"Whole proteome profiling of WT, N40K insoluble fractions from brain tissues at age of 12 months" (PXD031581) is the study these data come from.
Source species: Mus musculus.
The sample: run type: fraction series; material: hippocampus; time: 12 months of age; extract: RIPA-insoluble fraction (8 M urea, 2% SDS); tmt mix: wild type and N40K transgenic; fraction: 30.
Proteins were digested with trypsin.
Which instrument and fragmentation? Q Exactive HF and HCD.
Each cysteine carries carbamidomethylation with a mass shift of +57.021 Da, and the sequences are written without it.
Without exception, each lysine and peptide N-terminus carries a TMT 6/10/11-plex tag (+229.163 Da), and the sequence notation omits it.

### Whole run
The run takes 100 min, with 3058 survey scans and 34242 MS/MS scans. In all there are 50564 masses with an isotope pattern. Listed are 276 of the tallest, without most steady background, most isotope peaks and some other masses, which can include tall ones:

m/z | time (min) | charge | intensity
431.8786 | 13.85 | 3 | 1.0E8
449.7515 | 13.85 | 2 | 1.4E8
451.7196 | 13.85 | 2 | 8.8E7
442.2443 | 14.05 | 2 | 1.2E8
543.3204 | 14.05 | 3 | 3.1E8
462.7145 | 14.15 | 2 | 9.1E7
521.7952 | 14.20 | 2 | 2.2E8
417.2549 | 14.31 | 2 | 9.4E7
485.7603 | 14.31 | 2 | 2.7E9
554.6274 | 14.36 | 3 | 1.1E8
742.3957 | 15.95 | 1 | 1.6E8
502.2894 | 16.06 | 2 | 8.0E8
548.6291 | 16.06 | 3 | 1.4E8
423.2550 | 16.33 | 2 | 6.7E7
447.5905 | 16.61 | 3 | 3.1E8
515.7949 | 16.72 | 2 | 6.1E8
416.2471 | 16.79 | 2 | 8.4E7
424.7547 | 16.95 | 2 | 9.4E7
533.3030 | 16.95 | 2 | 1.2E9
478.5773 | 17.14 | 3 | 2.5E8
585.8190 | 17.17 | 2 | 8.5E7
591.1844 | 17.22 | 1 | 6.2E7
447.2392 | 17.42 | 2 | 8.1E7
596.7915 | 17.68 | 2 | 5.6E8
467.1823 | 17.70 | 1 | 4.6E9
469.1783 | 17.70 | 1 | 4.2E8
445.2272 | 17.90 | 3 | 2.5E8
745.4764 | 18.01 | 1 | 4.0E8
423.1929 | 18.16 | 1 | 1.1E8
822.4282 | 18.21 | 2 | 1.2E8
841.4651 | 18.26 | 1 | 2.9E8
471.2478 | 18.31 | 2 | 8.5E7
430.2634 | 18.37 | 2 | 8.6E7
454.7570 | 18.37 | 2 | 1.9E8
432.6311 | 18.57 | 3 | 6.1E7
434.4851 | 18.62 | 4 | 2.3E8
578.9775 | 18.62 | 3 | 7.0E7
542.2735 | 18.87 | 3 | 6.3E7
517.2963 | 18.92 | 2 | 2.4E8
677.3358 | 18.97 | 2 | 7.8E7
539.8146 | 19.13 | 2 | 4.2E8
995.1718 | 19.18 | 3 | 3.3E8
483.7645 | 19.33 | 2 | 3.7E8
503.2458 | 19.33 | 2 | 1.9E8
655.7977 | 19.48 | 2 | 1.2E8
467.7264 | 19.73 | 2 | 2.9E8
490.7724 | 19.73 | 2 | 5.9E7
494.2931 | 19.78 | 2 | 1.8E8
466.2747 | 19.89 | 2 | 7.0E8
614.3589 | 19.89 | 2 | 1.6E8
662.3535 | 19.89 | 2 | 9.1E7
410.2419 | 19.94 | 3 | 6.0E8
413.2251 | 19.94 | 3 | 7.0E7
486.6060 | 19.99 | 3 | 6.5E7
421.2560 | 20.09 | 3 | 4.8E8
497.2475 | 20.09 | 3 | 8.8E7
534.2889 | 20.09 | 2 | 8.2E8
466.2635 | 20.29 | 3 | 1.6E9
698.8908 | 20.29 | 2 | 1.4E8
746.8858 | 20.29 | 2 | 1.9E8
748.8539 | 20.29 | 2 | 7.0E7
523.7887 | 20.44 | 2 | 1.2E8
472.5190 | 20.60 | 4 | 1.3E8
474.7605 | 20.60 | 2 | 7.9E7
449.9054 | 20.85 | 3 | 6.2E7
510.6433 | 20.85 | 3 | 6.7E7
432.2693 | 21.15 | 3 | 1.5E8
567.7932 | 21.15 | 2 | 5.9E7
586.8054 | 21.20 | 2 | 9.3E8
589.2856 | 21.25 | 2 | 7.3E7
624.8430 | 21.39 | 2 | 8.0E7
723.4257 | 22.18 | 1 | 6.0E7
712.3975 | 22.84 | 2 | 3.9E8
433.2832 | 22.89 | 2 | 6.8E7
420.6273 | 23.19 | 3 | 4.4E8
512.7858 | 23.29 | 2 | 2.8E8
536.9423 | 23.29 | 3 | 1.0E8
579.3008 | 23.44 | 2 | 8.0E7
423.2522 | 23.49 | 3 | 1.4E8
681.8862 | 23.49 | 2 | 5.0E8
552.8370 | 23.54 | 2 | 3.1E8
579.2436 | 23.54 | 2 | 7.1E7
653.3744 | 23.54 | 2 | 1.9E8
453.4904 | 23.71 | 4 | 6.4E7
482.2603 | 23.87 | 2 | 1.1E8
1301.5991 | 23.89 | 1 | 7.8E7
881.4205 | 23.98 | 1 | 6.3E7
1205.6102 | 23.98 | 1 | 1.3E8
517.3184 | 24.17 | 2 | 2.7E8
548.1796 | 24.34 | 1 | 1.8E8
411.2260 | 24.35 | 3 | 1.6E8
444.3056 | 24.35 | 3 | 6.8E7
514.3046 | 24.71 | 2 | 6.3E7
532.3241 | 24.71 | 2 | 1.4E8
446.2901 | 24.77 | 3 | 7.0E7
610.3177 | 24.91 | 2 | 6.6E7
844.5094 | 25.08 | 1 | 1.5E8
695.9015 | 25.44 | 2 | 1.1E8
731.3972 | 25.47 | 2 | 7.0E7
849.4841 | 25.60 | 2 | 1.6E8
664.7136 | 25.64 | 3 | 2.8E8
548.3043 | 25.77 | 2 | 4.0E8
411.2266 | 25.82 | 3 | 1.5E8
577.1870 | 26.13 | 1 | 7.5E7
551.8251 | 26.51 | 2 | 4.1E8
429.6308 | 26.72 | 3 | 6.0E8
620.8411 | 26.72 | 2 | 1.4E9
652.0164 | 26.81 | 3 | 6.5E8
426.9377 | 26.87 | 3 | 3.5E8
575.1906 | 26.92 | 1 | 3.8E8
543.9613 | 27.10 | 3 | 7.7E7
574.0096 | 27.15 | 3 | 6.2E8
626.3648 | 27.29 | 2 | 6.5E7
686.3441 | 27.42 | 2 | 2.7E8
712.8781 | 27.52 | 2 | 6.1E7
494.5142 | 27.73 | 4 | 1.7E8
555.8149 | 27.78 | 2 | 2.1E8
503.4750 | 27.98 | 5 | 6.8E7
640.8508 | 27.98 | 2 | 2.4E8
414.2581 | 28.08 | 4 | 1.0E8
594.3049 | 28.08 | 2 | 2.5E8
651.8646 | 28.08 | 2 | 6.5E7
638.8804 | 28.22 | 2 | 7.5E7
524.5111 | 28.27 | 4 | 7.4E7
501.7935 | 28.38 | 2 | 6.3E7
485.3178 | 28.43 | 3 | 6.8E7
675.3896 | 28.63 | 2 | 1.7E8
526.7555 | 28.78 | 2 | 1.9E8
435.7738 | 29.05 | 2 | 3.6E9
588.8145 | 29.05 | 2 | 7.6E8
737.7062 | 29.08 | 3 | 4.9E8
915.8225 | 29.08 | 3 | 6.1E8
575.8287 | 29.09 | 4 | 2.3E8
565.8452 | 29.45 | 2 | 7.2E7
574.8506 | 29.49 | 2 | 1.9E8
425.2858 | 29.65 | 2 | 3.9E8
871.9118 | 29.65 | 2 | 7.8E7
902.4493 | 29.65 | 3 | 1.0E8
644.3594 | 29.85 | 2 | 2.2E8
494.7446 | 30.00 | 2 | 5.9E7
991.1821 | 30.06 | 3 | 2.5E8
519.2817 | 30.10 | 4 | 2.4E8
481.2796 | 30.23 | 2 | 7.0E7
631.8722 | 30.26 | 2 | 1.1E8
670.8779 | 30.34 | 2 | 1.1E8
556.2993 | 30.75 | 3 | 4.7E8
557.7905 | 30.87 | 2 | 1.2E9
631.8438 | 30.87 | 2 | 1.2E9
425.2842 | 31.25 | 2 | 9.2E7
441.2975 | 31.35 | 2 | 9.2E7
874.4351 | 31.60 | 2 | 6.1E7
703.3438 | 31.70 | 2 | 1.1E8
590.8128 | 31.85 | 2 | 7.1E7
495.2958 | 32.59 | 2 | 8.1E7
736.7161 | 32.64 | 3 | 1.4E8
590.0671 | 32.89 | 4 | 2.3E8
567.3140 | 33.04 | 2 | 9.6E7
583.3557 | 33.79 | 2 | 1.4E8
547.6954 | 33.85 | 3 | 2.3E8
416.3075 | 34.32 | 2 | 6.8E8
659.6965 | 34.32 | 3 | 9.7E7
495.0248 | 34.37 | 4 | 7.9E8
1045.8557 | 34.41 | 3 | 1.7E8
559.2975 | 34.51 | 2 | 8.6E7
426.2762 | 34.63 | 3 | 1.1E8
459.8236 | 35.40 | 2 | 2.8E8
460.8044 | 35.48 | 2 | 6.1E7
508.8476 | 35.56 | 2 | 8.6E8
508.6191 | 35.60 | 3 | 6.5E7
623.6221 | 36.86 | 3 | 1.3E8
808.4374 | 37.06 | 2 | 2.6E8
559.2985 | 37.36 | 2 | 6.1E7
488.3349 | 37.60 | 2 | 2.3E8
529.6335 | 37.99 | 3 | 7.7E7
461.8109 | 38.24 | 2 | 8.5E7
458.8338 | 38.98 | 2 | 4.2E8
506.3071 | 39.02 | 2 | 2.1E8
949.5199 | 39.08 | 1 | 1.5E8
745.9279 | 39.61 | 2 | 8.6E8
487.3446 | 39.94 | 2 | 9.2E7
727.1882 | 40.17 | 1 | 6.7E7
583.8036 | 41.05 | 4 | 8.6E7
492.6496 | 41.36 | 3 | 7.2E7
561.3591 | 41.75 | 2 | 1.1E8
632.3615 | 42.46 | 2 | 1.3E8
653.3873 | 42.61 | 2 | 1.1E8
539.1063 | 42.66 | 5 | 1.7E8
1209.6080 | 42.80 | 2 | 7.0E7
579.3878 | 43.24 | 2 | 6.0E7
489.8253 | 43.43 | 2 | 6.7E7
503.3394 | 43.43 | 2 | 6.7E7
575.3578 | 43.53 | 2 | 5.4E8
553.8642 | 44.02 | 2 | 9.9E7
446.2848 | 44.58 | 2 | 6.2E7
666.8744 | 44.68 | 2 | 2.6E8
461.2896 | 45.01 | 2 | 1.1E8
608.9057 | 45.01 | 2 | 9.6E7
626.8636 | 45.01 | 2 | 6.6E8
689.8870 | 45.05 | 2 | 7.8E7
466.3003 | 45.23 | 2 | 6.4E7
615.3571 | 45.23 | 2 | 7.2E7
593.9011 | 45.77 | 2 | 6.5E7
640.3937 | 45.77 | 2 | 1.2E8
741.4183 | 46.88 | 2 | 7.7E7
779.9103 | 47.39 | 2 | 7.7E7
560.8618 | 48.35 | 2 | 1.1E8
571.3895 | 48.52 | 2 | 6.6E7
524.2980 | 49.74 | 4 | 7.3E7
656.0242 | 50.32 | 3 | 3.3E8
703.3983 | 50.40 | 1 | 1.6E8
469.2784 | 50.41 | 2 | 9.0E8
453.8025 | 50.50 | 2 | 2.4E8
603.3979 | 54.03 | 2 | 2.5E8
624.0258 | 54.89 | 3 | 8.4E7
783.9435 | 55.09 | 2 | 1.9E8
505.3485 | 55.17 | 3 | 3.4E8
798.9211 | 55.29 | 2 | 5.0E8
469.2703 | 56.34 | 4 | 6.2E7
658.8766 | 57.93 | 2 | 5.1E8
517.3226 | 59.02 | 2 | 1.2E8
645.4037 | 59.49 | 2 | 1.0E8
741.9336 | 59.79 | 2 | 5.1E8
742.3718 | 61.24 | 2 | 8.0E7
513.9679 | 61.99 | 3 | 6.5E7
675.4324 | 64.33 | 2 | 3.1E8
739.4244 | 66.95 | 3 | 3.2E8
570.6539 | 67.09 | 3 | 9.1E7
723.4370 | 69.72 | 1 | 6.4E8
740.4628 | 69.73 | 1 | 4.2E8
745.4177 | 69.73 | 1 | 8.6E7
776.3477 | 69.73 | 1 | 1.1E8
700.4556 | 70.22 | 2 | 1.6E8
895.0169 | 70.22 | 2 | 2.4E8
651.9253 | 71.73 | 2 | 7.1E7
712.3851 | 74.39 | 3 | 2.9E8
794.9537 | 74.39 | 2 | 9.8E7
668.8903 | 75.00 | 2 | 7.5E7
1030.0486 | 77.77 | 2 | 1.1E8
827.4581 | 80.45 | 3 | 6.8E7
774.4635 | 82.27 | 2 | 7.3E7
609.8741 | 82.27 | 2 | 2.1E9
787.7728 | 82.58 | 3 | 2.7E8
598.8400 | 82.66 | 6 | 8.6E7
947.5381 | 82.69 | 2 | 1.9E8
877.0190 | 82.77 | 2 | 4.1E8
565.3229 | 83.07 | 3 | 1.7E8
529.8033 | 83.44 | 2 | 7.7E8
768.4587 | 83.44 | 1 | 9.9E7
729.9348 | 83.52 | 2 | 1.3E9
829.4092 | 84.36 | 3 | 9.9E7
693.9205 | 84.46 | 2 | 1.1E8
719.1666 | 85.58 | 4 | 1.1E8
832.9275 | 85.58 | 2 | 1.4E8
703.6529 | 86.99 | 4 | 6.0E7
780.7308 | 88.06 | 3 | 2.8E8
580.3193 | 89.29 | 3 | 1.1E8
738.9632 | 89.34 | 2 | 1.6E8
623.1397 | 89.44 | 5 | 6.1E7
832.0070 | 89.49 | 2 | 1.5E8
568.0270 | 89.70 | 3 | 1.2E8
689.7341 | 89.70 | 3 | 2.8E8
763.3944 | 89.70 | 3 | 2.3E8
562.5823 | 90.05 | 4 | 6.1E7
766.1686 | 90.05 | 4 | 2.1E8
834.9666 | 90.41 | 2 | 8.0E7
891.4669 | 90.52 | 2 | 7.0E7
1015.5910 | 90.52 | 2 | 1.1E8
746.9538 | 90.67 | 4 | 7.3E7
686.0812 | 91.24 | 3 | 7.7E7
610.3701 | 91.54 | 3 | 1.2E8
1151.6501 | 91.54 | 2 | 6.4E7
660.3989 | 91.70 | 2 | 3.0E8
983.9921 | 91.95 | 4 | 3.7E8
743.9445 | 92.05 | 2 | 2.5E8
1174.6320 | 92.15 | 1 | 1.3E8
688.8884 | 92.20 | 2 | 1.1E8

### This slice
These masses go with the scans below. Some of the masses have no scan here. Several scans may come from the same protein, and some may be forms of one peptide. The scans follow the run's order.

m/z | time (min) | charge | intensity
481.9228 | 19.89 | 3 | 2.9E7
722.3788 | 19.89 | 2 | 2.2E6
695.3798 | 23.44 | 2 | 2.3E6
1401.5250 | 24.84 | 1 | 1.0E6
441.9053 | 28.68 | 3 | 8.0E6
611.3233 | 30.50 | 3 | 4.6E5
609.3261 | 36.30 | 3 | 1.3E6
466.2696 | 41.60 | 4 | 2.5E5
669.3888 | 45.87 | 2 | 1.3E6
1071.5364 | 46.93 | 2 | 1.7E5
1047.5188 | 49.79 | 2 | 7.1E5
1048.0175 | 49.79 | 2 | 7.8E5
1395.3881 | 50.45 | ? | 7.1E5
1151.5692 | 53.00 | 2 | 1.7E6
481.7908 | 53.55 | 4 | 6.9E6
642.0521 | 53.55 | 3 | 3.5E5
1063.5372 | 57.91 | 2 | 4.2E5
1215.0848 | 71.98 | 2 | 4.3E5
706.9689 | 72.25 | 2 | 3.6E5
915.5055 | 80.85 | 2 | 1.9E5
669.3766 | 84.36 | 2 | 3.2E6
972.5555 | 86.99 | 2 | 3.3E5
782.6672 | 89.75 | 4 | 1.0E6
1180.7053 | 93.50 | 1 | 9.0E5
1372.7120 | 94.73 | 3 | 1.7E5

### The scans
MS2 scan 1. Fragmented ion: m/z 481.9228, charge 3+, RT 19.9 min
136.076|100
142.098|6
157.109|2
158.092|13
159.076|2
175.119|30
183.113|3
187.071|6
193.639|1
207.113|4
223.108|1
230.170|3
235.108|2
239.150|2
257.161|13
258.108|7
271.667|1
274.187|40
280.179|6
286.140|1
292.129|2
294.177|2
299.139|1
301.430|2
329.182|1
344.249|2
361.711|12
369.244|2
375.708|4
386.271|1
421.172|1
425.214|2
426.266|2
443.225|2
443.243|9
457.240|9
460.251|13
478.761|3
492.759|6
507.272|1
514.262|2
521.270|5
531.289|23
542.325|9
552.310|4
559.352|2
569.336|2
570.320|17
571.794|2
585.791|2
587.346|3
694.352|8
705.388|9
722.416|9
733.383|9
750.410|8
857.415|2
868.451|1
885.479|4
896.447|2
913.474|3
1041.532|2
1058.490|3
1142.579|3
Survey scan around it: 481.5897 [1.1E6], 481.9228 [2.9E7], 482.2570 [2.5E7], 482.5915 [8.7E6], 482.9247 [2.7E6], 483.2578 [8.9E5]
Annotated peaks:
- y1 +R, 175.119
- y2 +V, 274.187
- y4 +GE, 460.251
- y5 +A, 531.289
- y6 +Y, 694.352
- y7 +Y, 857.415
- y10 +GGS, 1058.490
- b1 +R, 386.271
- b1^2, 193.639
- b4 +GGS, 587.346
- b4^2, 294.177
- b5 +Y, 750.410
- b5^2, 375.708
- b6 +Y, 913.474
- b6^2, 457.240
- b7^2 +A, 492.759
- b8 +G, 1041.532
- b8^2, 521.270
- b9^2 +E, 585.791
- y1-18, 157.109
- y1-17, 158.092
- y2-17, 257.161
- y4-17, 443.225
- y5-17, 514.262
- b2-17, 426.266
- b4-18, 569.336
- b4-17, 570.320
- b5-17, 733.383
- b6-17, 896.447
- a4, 559.352
- a5, 722.416
- a6, 885.479
- internal GE-28, 159.076
- internal GE, 187.071
- internal YA-28, 207.113
- internal YA, 235.108
- internal AGE, 258.108
- internal GEV, 286.140
- internal YAG, 292.129
- internal YAGE, 421.172
- imm(Y), 136.076
- cleaved tag, 230.170
Peptide candidates:
* RGGSYYAGEVR 0.99

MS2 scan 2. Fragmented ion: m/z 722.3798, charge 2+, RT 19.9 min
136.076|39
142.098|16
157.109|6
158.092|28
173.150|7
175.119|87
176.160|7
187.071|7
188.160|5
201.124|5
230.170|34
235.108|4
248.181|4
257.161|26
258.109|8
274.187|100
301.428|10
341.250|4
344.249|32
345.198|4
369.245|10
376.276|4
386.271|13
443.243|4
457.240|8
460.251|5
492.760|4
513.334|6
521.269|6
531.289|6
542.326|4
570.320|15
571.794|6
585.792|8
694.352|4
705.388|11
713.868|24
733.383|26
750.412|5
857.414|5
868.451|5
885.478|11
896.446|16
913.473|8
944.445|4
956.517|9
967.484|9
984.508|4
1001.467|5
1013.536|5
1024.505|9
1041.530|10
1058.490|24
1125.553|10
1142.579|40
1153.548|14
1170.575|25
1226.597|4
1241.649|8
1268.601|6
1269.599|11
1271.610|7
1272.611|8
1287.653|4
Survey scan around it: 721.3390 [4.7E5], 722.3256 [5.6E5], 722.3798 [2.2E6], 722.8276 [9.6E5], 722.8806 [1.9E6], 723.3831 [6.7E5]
Same neutral mass as scan 1, at another charge and at about the same time. Shared peaks include scan 1's b9^2, y1, y2, y4, y5, y6, y7 and y10.
Annotated peaks:
- y1 +R, 175.119
- y2 +V, 274.187
- y4 +GE, 460.251
- y5 +A, 531.289
- y6 +Y, 694.352
- y7 +Y, 857.414
- y8 +S, 944.445
- y9 +G, 1001.467
- y10 +G, 1058.490
- b1 +R, 386.271
- b5, 750.412
- b6 +Y, 913.473
- b6^2, 457.240
- b7 +A, 984.508
- b7^2, 492.760
- b8 +G, 1041.530
- b8^2, 521.269
- b9 +E, 1170.575
- b9^2, 585.792
- y1-18, 157.109
- y1-17, 158.092
- y2-17, 257.161
- b4-17, 570.320
- b5-17, 733.383
- b6-17, 896.446
- b7-17, 967.484
- b8-17, 1024.505
- b9-17, 1153.548
- a6, 885.478
- a7, 956.517
- a8, 1013.536
- a9, 1142.579
- precursor-17^2, 713.868
- internal GE, 187.071
- internal YA, 235.108
- internal AGE, 258.109
- imm(Y), 136.076
- cleaved tag, 230.170
Peptide candidates:
* RGGSYYAGEVR 0.99

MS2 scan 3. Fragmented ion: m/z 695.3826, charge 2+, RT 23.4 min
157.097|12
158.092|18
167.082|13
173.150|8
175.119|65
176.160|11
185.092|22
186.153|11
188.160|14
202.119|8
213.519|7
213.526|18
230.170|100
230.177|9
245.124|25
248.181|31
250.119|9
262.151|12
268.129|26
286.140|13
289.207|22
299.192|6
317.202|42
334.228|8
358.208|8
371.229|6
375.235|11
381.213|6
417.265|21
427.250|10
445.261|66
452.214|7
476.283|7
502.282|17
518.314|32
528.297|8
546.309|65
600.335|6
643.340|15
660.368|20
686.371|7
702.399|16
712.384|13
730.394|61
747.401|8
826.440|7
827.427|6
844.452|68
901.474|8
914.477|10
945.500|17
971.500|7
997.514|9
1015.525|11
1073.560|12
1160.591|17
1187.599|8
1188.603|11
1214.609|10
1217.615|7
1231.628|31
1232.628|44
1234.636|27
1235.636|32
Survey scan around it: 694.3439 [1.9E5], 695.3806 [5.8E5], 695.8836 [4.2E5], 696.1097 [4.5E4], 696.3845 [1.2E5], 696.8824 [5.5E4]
Annotated peaks:
- y1 +R, 175.119
- y2 +S, 262.151
- y3 +L, 375.235
- y4 +T, 476.283
- y6 +PS, 660.368
- y7 +S, 747.401
- y8 +P, 844.452
- y9 +T, 945.500
- y10 +Q, 1073.560
- b1 +S, 317.202
- b2 +Q, 445.261
- b3 +T, 546.309
- b5 +PS, 730.394
- b7 +PS, 914.477
- b8 +T, 1015.525
- y1-17, 158.092
- y2-17, 245.124
- y3-17, 358.208
- y6-17, 643.340
- y8-18, 826.440
- y8-17, 827.427
- b2-18, 427.250
- b3-18, 528.297
- b5-18, 712.384
- b8-18, 997.514
- a1, 289.207
- a2, 417.265
- a3, 518.314
- a5, 702.399
- precursor-18^2, 686.371
- internal PS-28, 157.097
- internal PS-18, 167.082
- internal PS, 185.092
- internal TPS-18, 268.129
- internal TPS, 286.140
- cleaved tag, 230.170
Peptide candidates:
* SQTPSPSTLSR 0.99

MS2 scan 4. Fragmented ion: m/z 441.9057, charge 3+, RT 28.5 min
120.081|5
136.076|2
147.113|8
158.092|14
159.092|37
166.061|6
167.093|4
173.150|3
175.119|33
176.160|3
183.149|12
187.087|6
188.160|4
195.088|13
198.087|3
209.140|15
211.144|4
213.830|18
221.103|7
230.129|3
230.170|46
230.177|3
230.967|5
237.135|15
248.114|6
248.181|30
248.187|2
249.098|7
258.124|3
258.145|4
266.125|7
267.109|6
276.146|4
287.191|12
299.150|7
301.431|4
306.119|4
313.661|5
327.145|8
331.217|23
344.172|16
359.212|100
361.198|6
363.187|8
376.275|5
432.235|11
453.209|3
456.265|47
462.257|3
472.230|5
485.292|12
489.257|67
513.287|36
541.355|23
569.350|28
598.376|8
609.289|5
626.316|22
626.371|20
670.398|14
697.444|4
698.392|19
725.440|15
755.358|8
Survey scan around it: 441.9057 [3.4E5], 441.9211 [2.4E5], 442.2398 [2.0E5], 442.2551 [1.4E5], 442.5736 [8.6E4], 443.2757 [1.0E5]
Annotated peaks:
- y1 +R, 175.119
- y2 +W, 361.198
- y3 +A, 432.235
- y4 +G, 489.257
- y5 +H, 626.316
- y5^2, 313.661
- y6 +E, 755.358
- b1 +E, 359.212
- b2 +P, 456.265
- b3 +L, 569.350
- b4 +E, 698.392
- y1-17, 158.092
- y2-17, 344.172
- y4-17, 472.230
- y5-17, 609.289
- a1, 331.217
- a3, 541.355
- a4, 670.398
- internal HG-28, 167.093
- internal PL-28, 183.149
- internal HG, 195.088
- internal PL, 211.144
- internal AW-28, 230.129
- internal EH-18, 249.098
- internal AW, 258.124
- internal HGA, 266.125
- internal EH, 267.109
- imm(W), 159.092
- cleaved tag, 230.170
Peptide candidates:
* EPLEHGAWR 0.99

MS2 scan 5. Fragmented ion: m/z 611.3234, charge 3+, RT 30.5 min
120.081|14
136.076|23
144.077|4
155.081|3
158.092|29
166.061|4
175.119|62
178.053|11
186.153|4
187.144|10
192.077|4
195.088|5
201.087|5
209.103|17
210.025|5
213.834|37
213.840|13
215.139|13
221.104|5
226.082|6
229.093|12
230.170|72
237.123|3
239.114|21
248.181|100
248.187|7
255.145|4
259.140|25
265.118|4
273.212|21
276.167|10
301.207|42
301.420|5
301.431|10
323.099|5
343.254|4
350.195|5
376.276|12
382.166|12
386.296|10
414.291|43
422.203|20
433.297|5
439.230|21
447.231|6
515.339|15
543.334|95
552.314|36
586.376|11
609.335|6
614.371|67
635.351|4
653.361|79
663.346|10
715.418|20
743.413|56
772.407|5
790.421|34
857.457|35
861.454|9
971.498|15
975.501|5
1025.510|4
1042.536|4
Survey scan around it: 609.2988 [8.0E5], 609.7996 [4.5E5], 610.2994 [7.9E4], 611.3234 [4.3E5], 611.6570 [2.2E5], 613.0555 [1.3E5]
Annotated peaks:
- y1 +R, 175.119
- y2 +T, 276.167
- y3 +Y, 439.230
- y4 +I, 552.314
- y5 +T, 653.361
- y6 +H, 790.421
- y7 +A, 861.454
- y8 +N, 975.501
- b1 +A, 301.207
- b2 +L, 414.291
- b3 +E, 543.334
- b4 +A, 614.371
- b5 +E, 743.413
- b6 +N, 857.457
- b7 +N, 971.498
- b8 +A, 1042.536
- y1-17, 158.092
- y2-17, 259.140
- y3-17, 422.203
- y5-18, 635.351
- y6-18, 772.407
- b8-17, 1025.510
- a1, 273.212
- a2, 386.296
- a3, 515.339
- a4, 586.376
- a5, 715.418
- internal TI-28, 187.144
- internal EA, 201.087
- internal AH, 209.103
- internal TI, 215.139
- internal HT-18, 221.104
- internal NN, 229.093
- internal YT-28, 237.123
- internal HT, 239.114
- internal YT, 265.118
- imm(Y), 136.076
- cleaved tag, 230.170
Peptide candidates:
* ALEAENNAHTIYTR 0.99

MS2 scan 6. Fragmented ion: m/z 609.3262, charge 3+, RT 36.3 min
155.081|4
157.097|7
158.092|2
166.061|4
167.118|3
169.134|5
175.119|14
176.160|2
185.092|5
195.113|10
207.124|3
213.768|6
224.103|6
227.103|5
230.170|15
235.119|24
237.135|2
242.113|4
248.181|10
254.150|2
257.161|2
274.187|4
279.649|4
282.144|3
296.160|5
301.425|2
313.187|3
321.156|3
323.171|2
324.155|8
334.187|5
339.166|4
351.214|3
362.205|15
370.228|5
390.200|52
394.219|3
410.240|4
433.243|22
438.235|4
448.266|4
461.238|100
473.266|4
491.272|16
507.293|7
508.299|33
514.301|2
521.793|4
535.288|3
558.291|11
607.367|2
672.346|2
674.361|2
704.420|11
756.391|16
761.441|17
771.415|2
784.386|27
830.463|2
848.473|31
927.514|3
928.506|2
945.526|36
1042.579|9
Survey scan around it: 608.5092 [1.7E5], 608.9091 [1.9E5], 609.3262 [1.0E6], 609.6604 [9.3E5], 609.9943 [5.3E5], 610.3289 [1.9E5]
Annotated peaks:
- y1 +R, 175.119
- y2 +V, 274.187
- y4 +PH, 508.299
- y5 +V, 607.367
- y6 +P, 704.420
- y7 +G, 761.441
- y8 +S, 848.473
- y9 +P, 945.526
- y9^2, 473.266
- y10 +P, 1042.579
- y10^2, 521.793
- b1 +C, 390.200
- b2 +A, 461.238
- b3 +P, 558.291
- b5 +PE, 784.386
- y1-17, 158.092
- y2-17, 257.161
- y3-17, 394.219
- y4-17, 491.272
- y8-18, 830.463
- y9-18, 927.514
- y9-17, 928.506
- y13-18^2, 674.361
- a1, 362.205
- a2, 433.243
- a5, 756.391
- internal GP, 155.081
- internal PS-28, 157.097
- internal PP-28, 167.118
- internal PS, 185.092
- internal PP, 195.113
- internal PH-28, 207.124
- internal PSG-18, 224.103
- internal PE, 227.103
- internal PH, 235.119
- internal HV, 237.135
- internal PSG, 242.113
- internal GPV, 254.150
- internal PPS, 282.144
- internal PPE, 324.155
- internal VPH, 334.187
- internal PPSG, 339.166
- internal PSGPV, 438.235
- internal PPSGPV, 535.288
- cleaved tag, 230.170
Peptide candidates:
* CAPPEPPSGPVPHVR 0.99

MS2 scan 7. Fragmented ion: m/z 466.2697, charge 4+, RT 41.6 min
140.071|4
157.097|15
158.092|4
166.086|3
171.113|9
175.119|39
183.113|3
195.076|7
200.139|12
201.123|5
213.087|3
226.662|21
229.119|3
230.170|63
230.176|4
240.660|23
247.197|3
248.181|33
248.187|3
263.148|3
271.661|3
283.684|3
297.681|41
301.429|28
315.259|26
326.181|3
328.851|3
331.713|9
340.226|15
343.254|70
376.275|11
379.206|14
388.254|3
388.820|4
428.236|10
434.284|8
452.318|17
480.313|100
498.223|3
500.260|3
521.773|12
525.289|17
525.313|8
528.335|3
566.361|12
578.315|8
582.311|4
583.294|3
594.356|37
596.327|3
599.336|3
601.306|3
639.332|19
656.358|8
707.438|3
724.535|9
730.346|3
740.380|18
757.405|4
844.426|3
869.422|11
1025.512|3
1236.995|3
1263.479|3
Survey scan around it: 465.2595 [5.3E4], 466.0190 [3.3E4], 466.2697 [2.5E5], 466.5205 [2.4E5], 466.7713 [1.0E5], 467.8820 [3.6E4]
Annotated peaks:
- y1 +R, 175.119
- y5^2, 271.661
- y6 +G, 599.336
- y7 +G, 656.358
- y8 +T, 757.405
- y8^2, 379.206
- y11^2 +GVE, 521.773
- y12^2 +L, 578.315
- b1 +L, 343.254
- b2 +H, 480.313
- b2^2, 240.660
- b3 +N, 594.356
- b3^2, 297.681
- b4 +I, 707.438
- y1-17, 158.092
- y4-17, 428.236
- y5-17, 525.289
- y5-17^2, 263.148
- y6-17, 582.311
- y7-17, 639.332
- y8-17, 740.380
- y9-17, 869.422
- y11-17, 1025.512
- a1, 315.259
- a2, 452.318
- a3, 566.361
- internal GV, 157.097
- internal LG, 171.113
- internal VE-28, 201.123
- internal VE, 229.119
- cleaved tag, 230.170
Peptide candidates:
* LHNILGVETGGPGGRR 0.99

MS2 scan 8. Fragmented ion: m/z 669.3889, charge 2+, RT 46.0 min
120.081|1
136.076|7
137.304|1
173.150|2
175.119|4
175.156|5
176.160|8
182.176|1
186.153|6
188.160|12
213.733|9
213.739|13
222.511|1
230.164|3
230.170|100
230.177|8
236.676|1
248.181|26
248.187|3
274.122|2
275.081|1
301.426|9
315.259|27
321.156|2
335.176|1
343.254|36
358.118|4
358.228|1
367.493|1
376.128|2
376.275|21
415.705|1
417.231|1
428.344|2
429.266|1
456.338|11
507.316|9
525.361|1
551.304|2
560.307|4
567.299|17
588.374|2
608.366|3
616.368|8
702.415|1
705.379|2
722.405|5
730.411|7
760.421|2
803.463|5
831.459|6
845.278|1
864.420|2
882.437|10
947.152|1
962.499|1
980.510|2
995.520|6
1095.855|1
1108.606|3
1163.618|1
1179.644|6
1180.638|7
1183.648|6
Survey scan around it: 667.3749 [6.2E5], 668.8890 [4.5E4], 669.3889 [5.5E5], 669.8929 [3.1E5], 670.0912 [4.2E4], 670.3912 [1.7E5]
Annotated peaks:
- y1 +K, 376.275
- y2 +M, 507.316
- y3 +T, 608.366
- y4 +N, 722.405
- y5 +C, 882.437
- y6 +I, 995.520
- b1 +L, 343.254
- b2 +I, 456.338
- b3 +C, 616.368
- b4 +N, 730.411
- b5 +T, 831.459
- b6 +M, 962.499
- y4-17, 705.379
- y5-18, 864.420
- a1, 315.259
- a2, 428.344
- a3, 588.374
- a4, 702.415
- a5, 803.463
- internal CNT-18, 358.118
- internal CNT, 376.128
- cleaved tag, 230.170
Peptide candidates:
* LICNTMK 0.99

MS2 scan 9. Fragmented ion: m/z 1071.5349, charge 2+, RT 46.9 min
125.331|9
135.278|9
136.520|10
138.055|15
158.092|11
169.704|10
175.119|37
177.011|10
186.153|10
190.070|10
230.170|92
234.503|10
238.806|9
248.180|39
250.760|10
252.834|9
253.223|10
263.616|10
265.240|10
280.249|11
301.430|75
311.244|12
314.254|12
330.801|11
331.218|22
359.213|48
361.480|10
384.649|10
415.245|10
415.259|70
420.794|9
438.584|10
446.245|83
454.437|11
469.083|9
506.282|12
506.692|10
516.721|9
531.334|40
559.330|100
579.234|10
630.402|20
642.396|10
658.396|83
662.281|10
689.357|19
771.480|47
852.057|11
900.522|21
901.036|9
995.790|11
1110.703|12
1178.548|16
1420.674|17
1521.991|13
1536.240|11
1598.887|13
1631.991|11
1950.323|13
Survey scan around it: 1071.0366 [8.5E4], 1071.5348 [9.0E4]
Annotated peaks:
- y1 +R, 175.119
- b1 +E, 359.213
- b2 +S, 446.245
- b3 +L, 559.330
- b4 +V, 658.396
- b5 +L, 771.480
- b6 +E, 900.522
- y1-17, 158.092
- y7-64, 689.357
- a1, 331.218
- a3, 531.334
- a4, 630.402
- cleaved tag, 230.170
Peptide candidates:
* ESLVLEAGSGSEGSTSVM[Oxidation]R as its M+1 isotope 0.90

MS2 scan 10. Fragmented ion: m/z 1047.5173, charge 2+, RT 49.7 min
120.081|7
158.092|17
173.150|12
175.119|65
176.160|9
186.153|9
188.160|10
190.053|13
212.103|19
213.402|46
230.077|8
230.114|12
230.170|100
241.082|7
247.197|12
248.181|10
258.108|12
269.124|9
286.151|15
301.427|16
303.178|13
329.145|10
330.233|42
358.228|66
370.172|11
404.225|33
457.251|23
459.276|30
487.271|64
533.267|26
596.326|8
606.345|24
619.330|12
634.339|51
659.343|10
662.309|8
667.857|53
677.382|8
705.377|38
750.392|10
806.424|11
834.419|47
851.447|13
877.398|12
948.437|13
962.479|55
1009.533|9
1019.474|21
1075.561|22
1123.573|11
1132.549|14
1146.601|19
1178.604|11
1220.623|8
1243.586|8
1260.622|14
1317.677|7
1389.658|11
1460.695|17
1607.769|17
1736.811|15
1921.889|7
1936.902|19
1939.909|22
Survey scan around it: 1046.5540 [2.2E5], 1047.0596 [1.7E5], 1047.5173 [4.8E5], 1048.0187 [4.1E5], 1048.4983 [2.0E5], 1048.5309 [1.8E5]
Annotated peaks:
- y1 +R, 175.119
- y2 +Q, 303.178
- y3 +T, 404.225
- y4 +E, 533.267
- y5 +E, 662.309
- y7 +SQ, 877.398
- y8 +A, 948.437
- y9 +A, 1019.474
- y10 +L, 1132.549
- y11 +Q, 1260.622
- y12 +E, 1389.658
- y13 +A, 1460.695
- y14 +F, 1607.769
- y15 +E, 1736.811
- b1 +Q, 358.228
- b2 +E, 487.271
- b3 +F, 634.339
- b4 +A, 705.377
- b5 +E, 834.419
- b6 +Q, 962.479
- b7 +L, 1075.561
- b8 +A, 1146.601
- y1-17, 158.092
- y2-17, 286.151
- y11-17, 1243.586
- a1, 330.233
- a2, 459.276
- a3, 606.345
- a4, 677.382
- a5, 806.424
- internal TQ-18, 212.103
- internal TQ, 230.114
- internal EQ, 258.108
- internal AEQ, 329.145
- imm(F), 120.081
- cleaved tag, 230.170
Peptide candidates:
* QEFAEQLAASQEETQR 0.99

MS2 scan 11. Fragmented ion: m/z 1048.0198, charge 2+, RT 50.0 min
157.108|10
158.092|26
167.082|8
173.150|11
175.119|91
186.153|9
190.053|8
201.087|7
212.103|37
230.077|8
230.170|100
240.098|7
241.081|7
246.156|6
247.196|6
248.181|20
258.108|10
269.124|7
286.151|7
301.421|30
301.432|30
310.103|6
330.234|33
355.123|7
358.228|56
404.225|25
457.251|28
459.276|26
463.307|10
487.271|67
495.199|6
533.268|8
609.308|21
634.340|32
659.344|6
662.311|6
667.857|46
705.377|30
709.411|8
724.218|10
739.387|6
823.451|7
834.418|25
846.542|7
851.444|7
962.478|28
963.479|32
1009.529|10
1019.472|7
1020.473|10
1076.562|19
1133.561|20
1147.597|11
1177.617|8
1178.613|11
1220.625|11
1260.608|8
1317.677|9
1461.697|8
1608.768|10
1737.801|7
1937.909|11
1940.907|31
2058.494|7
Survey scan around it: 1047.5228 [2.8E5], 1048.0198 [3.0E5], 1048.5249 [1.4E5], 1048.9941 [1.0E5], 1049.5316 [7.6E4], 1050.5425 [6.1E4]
Annotated peaks:
- y1 +R, 175.119
- y3 +TQ, 404.225
- y4 +E, 533.268
- y5 +E, 662.311
- y9, 1019.472
- y11 +QL, 1260.608
- b1 +Q, 358.228
- b2 +E, 487.271
- b3 +F, 634.340
- b4 +A, 705.377
- b5 +E, 834.418
- b6 +Q, 962.478
- y1-18, 157.108
- y1-17, 158.092
- y2-17, 286.151
- a1, 330.234
- a2, 459.276
- internal AE, 201.087
- internal EQ-18, 240.098
- internal EQ, 258.108
- cleaved tag, 230.170
- b6 M+1, 963.479
- y9 M+1, 1020.473
Peptide candidates:
* QEFAEQLAASQEETQR as its M+1 isotope 0.40
* QEFAEQ[Deamidated]LAASQEETQR 0.20
* QEFAEQLAASQ[Deamidated]EETQR 0.10

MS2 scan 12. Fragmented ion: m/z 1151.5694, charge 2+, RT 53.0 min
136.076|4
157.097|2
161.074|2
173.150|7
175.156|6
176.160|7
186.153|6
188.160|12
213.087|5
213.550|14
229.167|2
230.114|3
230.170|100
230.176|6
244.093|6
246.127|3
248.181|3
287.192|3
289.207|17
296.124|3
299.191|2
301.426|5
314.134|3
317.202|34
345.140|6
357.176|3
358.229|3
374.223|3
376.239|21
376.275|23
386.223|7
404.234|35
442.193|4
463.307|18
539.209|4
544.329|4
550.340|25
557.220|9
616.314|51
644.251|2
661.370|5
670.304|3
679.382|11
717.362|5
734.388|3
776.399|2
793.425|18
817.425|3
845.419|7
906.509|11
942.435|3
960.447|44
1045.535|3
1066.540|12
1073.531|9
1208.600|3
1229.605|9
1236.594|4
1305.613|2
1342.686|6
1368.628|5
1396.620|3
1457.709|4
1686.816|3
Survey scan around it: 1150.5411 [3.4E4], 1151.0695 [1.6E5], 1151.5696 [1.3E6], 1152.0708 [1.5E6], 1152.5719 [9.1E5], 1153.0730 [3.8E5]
Annotated peaks:
- y1 +K, 376.275
- y2 +S, 463.307
- y3 +S, 550.340
- y4 +E, 679.382
- y5 +N, 793.425
- y6 +L, 906.509
- y7 +C, 1066.540
- y8 +Y, 1229.605
- y9 +L, 1342.686
- y10 +D, 1457.709
- y12 +TQ, 1686.816
- b1 +S, 317.202
- b2 +S, 404.234
- b4 +PD, 616.314
- b5 +T, 717.362
- b6 +Q, 845.419
- b7 +D, 960.447
- b8 +L, 1073.531
- b9 +Y, 1236.594
- b10 +C, 1396.620
- y4-18, 661.370
- y5-17, 776.399
- b2-18, 386.223
- b7-18, 942.435
- a1, 289.207
- a2, 376.239
- a6, 817.425
- a8, 1045.535
- a9, 1208.600
- a10, 1368.628
- internal PD, 213.087
- internal TQ, 230.114
- internal QD, 244.093
- internal PDT-18, 296.124
- internal PDT, 314.134
- internal DTQ, 345.140
- internal QDL, 357.176
- internal PDTQ, 442.193
- internal PDTQD, 557.220
- internal PDTQDL, 670.304
- imm(Y), 136.076
- cleaved tag, 230.170
Peptide candidates:
* SSPDTQDLYCLNESSK 0.99

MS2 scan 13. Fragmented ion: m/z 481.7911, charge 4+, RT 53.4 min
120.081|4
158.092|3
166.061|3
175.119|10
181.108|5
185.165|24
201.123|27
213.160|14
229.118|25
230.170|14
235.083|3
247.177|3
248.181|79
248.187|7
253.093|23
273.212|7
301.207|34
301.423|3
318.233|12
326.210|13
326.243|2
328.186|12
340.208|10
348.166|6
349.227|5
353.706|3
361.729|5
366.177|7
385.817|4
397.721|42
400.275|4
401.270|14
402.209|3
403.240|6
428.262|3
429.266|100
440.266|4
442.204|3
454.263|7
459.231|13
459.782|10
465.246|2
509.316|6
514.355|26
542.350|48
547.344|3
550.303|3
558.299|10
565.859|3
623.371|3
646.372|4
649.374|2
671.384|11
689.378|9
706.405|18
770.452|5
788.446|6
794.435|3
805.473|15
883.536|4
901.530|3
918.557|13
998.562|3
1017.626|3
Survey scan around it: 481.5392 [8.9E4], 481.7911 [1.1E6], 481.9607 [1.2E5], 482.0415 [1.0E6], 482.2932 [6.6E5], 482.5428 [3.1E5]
Annotated peaks:
- b4, 918.557
- b4^2, 459.782
- b5 +V, 1017.626
- b5^2, 509.316
- b7^2 +EV, 623.371
- b4-17, 901.530
- cleaved tag, 230.170
Peptide candidates:
* MAKEVEVRM[Oxidation]K 0.90

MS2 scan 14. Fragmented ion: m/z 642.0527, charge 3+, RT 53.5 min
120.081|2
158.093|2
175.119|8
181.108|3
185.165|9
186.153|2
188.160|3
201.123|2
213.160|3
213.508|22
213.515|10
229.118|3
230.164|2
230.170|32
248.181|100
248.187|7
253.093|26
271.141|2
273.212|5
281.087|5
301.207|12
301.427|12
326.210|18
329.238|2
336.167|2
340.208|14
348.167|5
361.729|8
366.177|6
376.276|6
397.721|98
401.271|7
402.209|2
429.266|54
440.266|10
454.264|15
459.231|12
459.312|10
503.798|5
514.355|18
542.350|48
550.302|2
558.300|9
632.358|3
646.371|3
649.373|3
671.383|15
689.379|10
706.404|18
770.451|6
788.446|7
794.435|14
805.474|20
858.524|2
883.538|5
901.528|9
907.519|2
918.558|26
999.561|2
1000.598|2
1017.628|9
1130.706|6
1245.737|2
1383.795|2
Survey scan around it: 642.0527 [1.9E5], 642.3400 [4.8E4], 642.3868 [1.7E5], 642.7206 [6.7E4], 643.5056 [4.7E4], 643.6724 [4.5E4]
Annotated peaks:
- y1 +K, 376.276
- y3^2 +RM[Oxidation], 340.208
- y5 +EV, 907.519
- y5^2, 454.264
- y6^2 +V, 503.798
- b4, 918.558
- b5 +V, 1017.628
- b7 +EV, 1245.737
- y2-64, 459.312
- b4-17, 901.528
- b5-17, 1000.598
- b8-18, 1383.795
- cleaved tag, 230.170
Peptide candidates:
* MAKEVEVRM[Oxidation]K 0.90

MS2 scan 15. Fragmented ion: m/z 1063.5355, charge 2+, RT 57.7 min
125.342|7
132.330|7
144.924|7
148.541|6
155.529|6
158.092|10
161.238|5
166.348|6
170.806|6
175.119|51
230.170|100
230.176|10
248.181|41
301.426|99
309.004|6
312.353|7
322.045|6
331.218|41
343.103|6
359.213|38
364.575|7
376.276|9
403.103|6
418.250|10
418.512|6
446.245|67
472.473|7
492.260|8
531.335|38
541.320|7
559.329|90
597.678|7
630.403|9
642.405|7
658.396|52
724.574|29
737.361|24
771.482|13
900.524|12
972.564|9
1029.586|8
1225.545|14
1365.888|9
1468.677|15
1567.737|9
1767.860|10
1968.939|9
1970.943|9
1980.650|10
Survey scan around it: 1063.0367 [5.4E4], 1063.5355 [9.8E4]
Annotated peaks:
- y1 +R, 175.119
- y4 +SVM, 492.260
- y7 +GST, 737.361
- y13, 1225.545
- b1 +E, 359.213
- b2 +S, 446.245
- b3 +L, 559.329
- b4 +V, 658.396
- b5 +L, 771.482
- b6 +E, 900.524
- y1-17, 158.092
- b3-18, 541.320
- a1, 331.218
- a2, 418.250
- a3, 531.335
- a4, 630.403
- cleaved tag, 230.170
Peptide candidates:
* ESLVLEAGSGSEGSTSVMR as its M+1 isotope 0.99

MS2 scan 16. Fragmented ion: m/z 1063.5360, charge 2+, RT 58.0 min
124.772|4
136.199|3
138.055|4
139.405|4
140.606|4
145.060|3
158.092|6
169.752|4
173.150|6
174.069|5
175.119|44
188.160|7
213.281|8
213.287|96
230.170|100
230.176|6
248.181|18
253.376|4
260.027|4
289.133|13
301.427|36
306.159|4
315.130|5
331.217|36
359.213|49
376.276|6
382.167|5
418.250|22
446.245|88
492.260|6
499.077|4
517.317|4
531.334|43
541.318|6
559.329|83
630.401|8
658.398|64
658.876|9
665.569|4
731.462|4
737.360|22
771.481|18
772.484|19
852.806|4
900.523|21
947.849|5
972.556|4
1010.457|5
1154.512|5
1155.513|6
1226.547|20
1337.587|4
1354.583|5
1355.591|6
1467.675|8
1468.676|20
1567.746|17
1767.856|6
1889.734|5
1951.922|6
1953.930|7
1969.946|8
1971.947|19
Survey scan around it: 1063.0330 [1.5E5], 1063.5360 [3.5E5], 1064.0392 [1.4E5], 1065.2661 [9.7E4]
Annotated peaks:
- y1 +R, 175.119
- y2 +M, 306.159
- y4 +SV, 492.260
- y7 +GST, 737.360
- y10 +GSE, 1010.457
- y12 +GS, 1154.512
- y14 +EA, 1354.583
- y15 +L, 1467.675
- b1 +E, 359.213
- b2 +S, 446.245
- b3 +L, 559.329
- b4 +V, 658.398
- b5 +L, 771.481
- b6 +E, 900.523
- y1-17, 158.092
- y2-17, 289.133
- b3-18, 541.318
- a1, 331.217
- a2, 418.250
- a3, 531.334
- a4, 630.401
- internal GS, 145.060
- cleaved tag, 230.170
- b5 M+1, 772.484
- y12 M+1, 1155.513
- y14 M+1, 1355.591
- y15 M+1, 1468.676
Peptide candidates:
* ESLVLEAGSGSEGSTSVMR as its M+1 isotope 0.99

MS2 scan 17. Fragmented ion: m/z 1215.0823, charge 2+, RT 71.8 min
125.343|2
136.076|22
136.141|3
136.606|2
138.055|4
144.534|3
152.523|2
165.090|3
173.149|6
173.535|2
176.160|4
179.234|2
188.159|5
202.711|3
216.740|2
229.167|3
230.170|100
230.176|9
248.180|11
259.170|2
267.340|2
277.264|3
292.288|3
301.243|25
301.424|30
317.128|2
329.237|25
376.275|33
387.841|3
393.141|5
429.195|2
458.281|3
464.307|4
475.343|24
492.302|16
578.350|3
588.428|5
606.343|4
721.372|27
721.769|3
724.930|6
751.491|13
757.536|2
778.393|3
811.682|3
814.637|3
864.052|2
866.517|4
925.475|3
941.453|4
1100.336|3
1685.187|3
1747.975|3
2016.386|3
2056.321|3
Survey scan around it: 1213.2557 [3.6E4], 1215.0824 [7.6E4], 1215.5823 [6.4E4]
Annotated peaks:
- y1 +K, 376.275
- y2 +V, 475.343
- y3 +I, 588.428
- y4 +Y, 751.491
- y5 +D, 866.517
- b1 +V, 329.237
- b2 +Y, 492.302
- b3 +N, 606.343
- b4 +D, 721.372
- b5 +G, 778.393
- b6 +Y, 941.453
- a1, 301.243
- a2, 464.307
- a3, 578.350
- internal YND, 393.141
- imm(Y), 136.076
- cleaved tag, 230.170
Peptide candidates:
* VYNDGYDDDNYDYIVK 0.99

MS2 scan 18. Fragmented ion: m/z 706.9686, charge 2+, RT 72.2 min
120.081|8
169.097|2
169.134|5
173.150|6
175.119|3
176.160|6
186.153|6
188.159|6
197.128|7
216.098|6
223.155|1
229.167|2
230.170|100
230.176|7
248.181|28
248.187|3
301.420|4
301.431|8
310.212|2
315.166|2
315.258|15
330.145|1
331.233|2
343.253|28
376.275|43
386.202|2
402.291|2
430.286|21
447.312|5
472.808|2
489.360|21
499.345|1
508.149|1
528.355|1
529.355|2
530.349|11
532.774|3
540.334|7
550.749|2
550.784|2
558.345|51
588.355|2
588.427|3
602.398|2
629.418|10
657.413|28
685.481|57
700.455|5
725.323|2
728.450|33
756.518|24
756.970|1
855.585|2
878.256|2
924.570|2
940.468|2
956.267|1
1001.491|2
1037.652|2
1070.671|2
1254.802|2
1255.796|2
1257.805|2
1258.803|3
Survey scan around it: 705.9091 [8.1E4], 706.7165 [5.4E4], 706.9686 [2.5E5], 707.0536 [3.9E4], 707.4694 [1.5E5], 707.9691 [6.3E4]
Annotated peaks:
- y1 +K, 376.275
- y2 +L, 489.360
- y3 +V, 588.427
- y4 +P, 685.481
- y5 +A, 756.518
- y6 +V, 855.585
- y8 +SQ, 1070.671
- b1 +L, 343.253
- b2 +S, 430.286
- b3 +Q, 558.345
- b4 +V, 657.413
- b5 +A, 728.450
- b7 +PV, 924.570
- b8 +L, 1037.652
- b3-18, 540.334
- a1, 315.258
- a2, 402.291
- a3, 530.349
- a4, 629.418
- a5, 700.455
- internal AP, 169.097
- internal PV-28, 169.134
- internal PV, 197.128
- internal SQ, 216.098
- internal PVL, 310.212
- internal SQV, 315.166
- internal SQVA, 386.202
- cleaved tag, 230.170
Peptide candidates:
* LSQVAPVLK 0.99

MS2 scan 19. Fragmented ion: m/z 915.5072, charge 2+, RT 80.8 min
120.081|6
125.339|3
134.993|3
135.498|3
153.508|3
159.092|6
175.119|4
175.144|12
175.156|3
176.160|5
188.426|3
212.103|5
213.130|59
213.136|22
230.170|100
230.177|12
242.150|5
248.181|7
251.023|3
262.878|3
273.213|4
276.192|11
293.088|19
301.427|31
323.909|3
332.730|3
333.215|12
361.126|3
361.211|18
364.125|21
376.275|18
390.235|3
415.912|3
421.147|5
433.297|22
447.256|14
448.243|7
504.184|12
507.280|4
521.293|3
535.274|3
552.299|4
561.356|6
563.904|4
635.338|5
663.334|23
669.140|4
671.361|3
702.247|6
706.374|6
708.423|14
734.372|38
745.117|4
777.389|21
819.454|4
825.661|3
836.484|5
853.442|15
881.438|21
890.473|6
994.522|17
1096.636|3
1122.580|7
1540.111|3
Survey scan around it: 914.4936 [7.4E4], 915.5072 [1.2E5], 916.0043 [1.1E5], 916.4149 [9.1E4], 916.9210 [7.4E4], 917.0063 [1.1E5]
Annotated peaks:
- y1 +K, 376.275
- y2 +G, 433.297
- y3 +Q, 561.356
- y4 +F, 708.423
- y5 +Q, 836.484
- y7 +FL, 1096.636
- b1 +M, 361.211
- b2 +S, 448.243
- b3 +S, 535.274
- b4 +Q, 663.334
- b5 +A, 734.372
- b6 +F, 881.438
- b7 +L, 994.522
- b8 +Q, 1122.580
- y5-17, 819.454
- a1, 333.215
- a3, 507.280
- a4, 635.338
- a5, 706.374
- a6, 853.442
- imm(F), 120.081
- cleaved tag, 230.170
Peptide candidates:
* MSSQAFLQFQGK 0.99

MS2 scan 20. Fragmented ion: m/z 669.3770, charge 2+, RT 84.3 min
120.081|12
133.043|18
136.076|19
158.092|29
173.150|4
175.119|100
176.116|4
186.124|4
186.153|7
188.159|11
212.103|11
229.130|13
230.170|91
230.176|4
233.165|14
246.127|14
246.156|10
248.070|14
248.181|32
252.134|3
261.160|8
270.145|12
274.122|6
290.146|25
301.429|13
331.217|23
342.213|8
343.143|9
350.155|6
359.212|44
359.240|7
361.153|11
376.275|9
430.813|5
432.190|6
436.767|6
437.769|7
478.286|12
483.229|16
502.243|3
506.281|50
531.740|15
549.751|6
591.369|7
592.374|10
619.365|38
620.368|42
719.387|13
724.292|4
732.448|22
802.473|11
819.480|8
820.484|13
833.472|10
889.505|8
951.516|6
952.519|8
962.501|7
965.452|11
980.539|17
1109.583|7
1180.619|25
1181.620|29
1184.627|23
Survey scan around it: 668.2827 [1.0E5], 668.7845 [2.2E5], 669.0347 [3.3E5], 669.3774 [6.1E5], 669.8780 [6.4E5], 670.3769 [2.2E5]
Annotated peaks:
- y1 +R, 175.119
- y2 +A, 246.156
- y3 +L, 359.240
- y6 +LSC, 719.387
- b1 +E, 359.212
- b2 +F, 506.281
- b3 +I, 619.365
- b4 +L, 732.448
- b5 +S, 819.480
- y1-17, 158.092
- y2-17, 229.130
- y3-17, 342.213
- y4-17, 502.243
- a1, 331.217
- a2, 478.286
- a3, 591.369
- internal LSC-18, 343.143
- internal LSC, 361.153
- internal SCLA, 432.190
- imm(F), 120.081
- imm(C(cam)), 133.043
- cleaved tag, 230.170
Peptide candidates:
* EFILSCLAR 0.99

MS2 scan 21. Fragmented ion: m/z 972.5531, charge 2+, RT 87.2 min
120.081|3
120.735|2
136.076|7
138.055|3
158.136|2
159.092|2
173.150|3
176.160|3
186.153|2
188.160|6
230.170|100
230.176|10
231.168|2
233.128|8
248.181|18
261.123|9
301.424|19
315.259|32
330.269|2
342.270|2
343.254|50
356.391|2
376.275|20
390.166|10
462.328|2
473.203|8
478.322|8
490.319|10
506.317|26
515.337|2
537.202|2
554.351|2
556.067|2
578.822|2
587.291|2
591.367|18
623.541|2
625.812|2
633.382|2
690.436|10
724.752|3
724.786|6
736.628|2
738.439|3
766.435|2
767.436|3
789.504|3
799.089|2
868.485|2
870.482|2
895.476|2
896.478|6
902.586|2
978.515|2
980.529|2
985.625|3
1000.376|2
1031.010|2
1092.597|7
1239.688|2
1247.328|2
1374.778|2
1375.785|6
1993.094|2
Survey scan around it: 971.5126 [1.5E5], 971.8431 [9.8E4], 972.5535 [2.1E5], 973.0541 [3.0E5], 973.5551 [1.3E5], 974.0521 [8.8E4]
Annotated peaks:
- y1 +K, 376.275
- y2 +N, 490.319
- y3 +T, 591.367
- y4 +V, 690.436
- y5 +V, 789.504
- y6 +L, 902.586
- b1 +I, 343.254
- b2 +Y, 506.317
- b4 +PY, 766.435
- b5 +E, 895.476
- y7-64, 985.625
- y10-64, 1374.778
- b6-64, 978.515
- a1, 315.259
- a2, 478.322
- a4, 738.439
- internal PYE, 390.166
- internal PYEM[Oxidation], 537.202
- imm(Y), 136.076
- cleaved tag, 230.170
Peptide candidates:
* IYPYEM[Oxidation]LVVTNK 0.99

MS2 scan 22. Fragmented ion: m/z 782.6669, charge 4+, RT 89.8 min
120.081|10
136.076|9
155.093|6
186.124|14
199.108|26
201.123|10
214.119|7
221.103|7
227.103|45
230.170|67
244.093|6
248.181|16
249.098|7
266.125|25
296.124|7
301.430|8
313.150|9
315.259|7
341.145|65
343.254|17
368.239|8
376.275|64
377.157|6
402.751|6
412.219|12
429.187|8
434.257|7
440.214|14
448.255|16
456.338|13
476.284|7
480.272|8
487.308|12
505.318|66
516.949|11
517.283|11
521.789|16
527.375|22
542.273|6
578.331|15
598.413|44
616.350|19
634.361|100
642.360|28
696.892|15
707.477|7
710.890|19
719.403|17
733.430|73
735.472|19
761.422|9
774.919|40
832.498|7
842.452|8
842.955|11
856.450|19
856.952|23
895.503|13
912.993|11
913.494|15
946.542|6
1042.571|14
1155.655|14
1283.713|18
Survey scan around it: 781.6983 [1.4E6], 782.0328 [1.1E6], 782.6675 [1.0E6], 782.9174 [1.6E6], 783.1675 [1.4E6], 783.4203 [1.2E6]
Annotated peaks:
- y1 +K, 376.275
- y2 +E, 505.318
- y3 +E, 634.361
- y4 +V, 733.430
- y5 +V, 832.498
- y6 +N, 946.542
- b1 +L, 343.254
- b2 +L, 456.338
- b3 +A, 527.375
- b4 +A, 598.413
- b5 +H, 735.472
- b5^2, 368.239
- b6 +C, 895.503
- b6^2, 448.255
- b7 +F, 1042.571
- b7^2, 521.789
- b8 +I, 1155.655
- b8^2, 578.331
- b9 +Q, 1283.713
- b9^2, 642.360
- b10^2 +H, 710.890
- b11^2 +Q, 774.919
- b11^3, 516.949
- b12^2 +Y, 856.450
- b13^2 +L, 912.993
- y2-18, 487.308
- y3-18, 616.350
- a1, 315.259
- a5, 707.477
- internal NV-28, 186.124
- internal PE-28, 199.108
- internal NV, 214.119
- internal PE, 227.103
- internal EN, 244.093
- internal QH, 266.125
- internal PEN, 341.145
- internal HQY, 429.187
- internal PENV, 440.214
- internal HQYL, 542.273
- imm(F), 120.081
- imm(Y), 136.076
- cleaved tag, 230.170
- b11^3 M+1, 517.283
- b12^2 M+1, 856.952
- b13^2 M+1, 913.494
Peptide candidates:
* LLAAHCFIQHQYLMPENVVEEK 0.99

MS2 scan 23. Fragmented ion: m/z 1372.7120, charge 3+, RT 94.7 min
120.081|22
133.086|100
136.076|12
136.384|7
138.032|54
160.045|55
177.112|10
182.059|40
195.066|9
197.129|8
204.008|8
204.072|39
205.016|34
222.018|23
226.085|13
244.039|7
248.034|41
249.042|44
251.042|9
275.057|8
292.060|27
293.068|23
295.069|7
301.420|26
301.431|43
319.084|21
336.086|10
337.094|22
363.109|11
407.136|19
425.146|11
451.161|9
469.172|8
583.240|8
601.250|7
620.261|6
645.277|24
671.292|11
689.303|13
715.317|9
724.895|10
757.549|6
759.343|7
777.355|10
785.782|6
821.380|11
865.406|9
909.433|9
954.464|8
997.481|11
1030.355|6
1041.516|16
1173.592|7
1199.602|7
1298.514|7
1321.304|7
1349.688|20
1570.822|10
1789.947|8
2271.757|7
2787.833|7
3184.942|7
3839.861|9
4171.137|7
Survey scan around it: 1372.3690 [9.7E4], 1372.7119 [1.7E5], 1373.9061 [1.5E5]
Annotated peaks: -
Peptide candidates: no confident match

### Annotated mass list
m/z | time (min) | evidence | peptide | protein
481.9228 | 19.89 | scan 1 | RGGSYYAGEVR | Ajm1
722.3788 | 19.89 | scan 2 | RGGSYYAGEVR | Ajm1
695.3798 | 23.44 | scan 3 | SQTPSPSTLSR | Ralgapa1
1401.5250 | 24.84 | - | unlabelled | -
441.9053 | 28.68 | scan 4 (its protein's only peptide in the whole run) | EPLEHGAWR | Prr7 (rests on one peptide)
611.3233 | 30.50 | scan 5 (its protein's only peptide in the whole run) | ALEAENNAHTIYTR | Sema3e (rests on one peptide)
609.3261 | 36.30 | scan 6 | CAPPEPPSGPVPHVR | Ajm1
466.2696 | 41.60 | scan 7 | LHNILGVETGGPGGRR | Dyrk1a
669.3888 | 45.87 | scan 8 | LICNTMK | Ralgapa1
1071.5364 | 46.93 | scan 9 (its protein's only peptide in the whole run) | ESLVLEAGSGSEGSTSVM[Oxidation]R as its M+1 isotope | Cep131 (rests on one peptide)
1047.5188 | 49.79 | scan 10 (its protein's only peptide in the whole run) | QEFAEQLAASQEETQR | Cep131 (rests on one peptide)
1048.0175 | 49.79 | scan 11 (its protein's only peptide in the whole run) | QEFAEQLAASQEETQR as its M+1 isotope (only a guess) | Cep131, if the peptide is right (rests on one peptide)
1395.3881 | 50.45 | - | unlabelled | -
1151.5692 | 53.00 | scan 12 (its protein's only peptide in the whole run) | SSPDTQDLYCLNESSK | Ntrk2 (rests on one peptide)
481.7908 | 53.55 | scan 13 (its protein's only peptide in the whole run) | MAKEVEVRM[Oxidation]K | Or6d14 (rests on one peptide)
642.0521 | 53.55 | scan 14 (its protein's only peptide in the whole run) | MAKEVEVRM[Oxidation]K | Or6d14 (rests on one peptide)
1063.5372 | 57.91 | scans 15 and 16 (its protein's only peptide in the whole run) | ESLVLEAGSGSEGSTSVMR as its M+1 isotope | Cep131 (rests on one peptide)
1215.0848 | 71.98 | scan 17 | VYNDGYDDDNYDYIVK | Dyrk1a
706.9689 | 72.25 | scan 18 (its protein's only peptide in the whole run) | LSQVAPVLK | Csad (rests on one peptide)
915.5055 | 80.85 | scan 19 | MSSQAFLQFQGK | Ralgapa1
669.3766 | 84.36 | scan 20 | EFILSCLAR | Nrbp2
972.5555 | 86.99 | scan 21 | IYPYEM[Oxidation]LVVTNK | Dmtn
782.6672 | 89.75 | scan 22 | LLAAHCFIQHQYLMPENVVEEK | Nrbp2
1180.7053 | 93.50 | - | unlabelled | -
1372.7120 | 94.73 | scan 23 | unlabelled | -

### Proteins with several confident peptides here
- Scans 1, 2 and 6: 2 peptides of Apical junction component 1 homolog (Ajm1, A2AJA9). These scans cover residues 171-185 and 322-332 of its 974 residues.
- Scans 3, 8 and 19: 3 peptides of Ral GTPase-activating protein subunit alpha-1 (Ralgapa1, Q6GYP7). These scans cover residues 595-606, 999-1009 and 1150-1156 of its 2035 residues.
- Scans 7 and 17: 2 peptides of Dual specificity tyrosine-phosphorylation-regulated kinase 1A (Dyrk1a, Q61214). These scans cover residues 135-150 and 423-438 of its 763 residues.
- Scans 9, 10, 15 and 16: 2 peptides of Centrosomal protein of 131 kDa (Cep131, Q62036). These scans cover residues 534-552 and 979-994 of its 1060 residues. Scan 11 may belong here too.
- Scans 20 and 22: 2 peptides of Nuclear receptor-binding protein 2 (Nrbp2, Q91V36). These scans cover residues 279-287 and 312-333 of its 499 residues.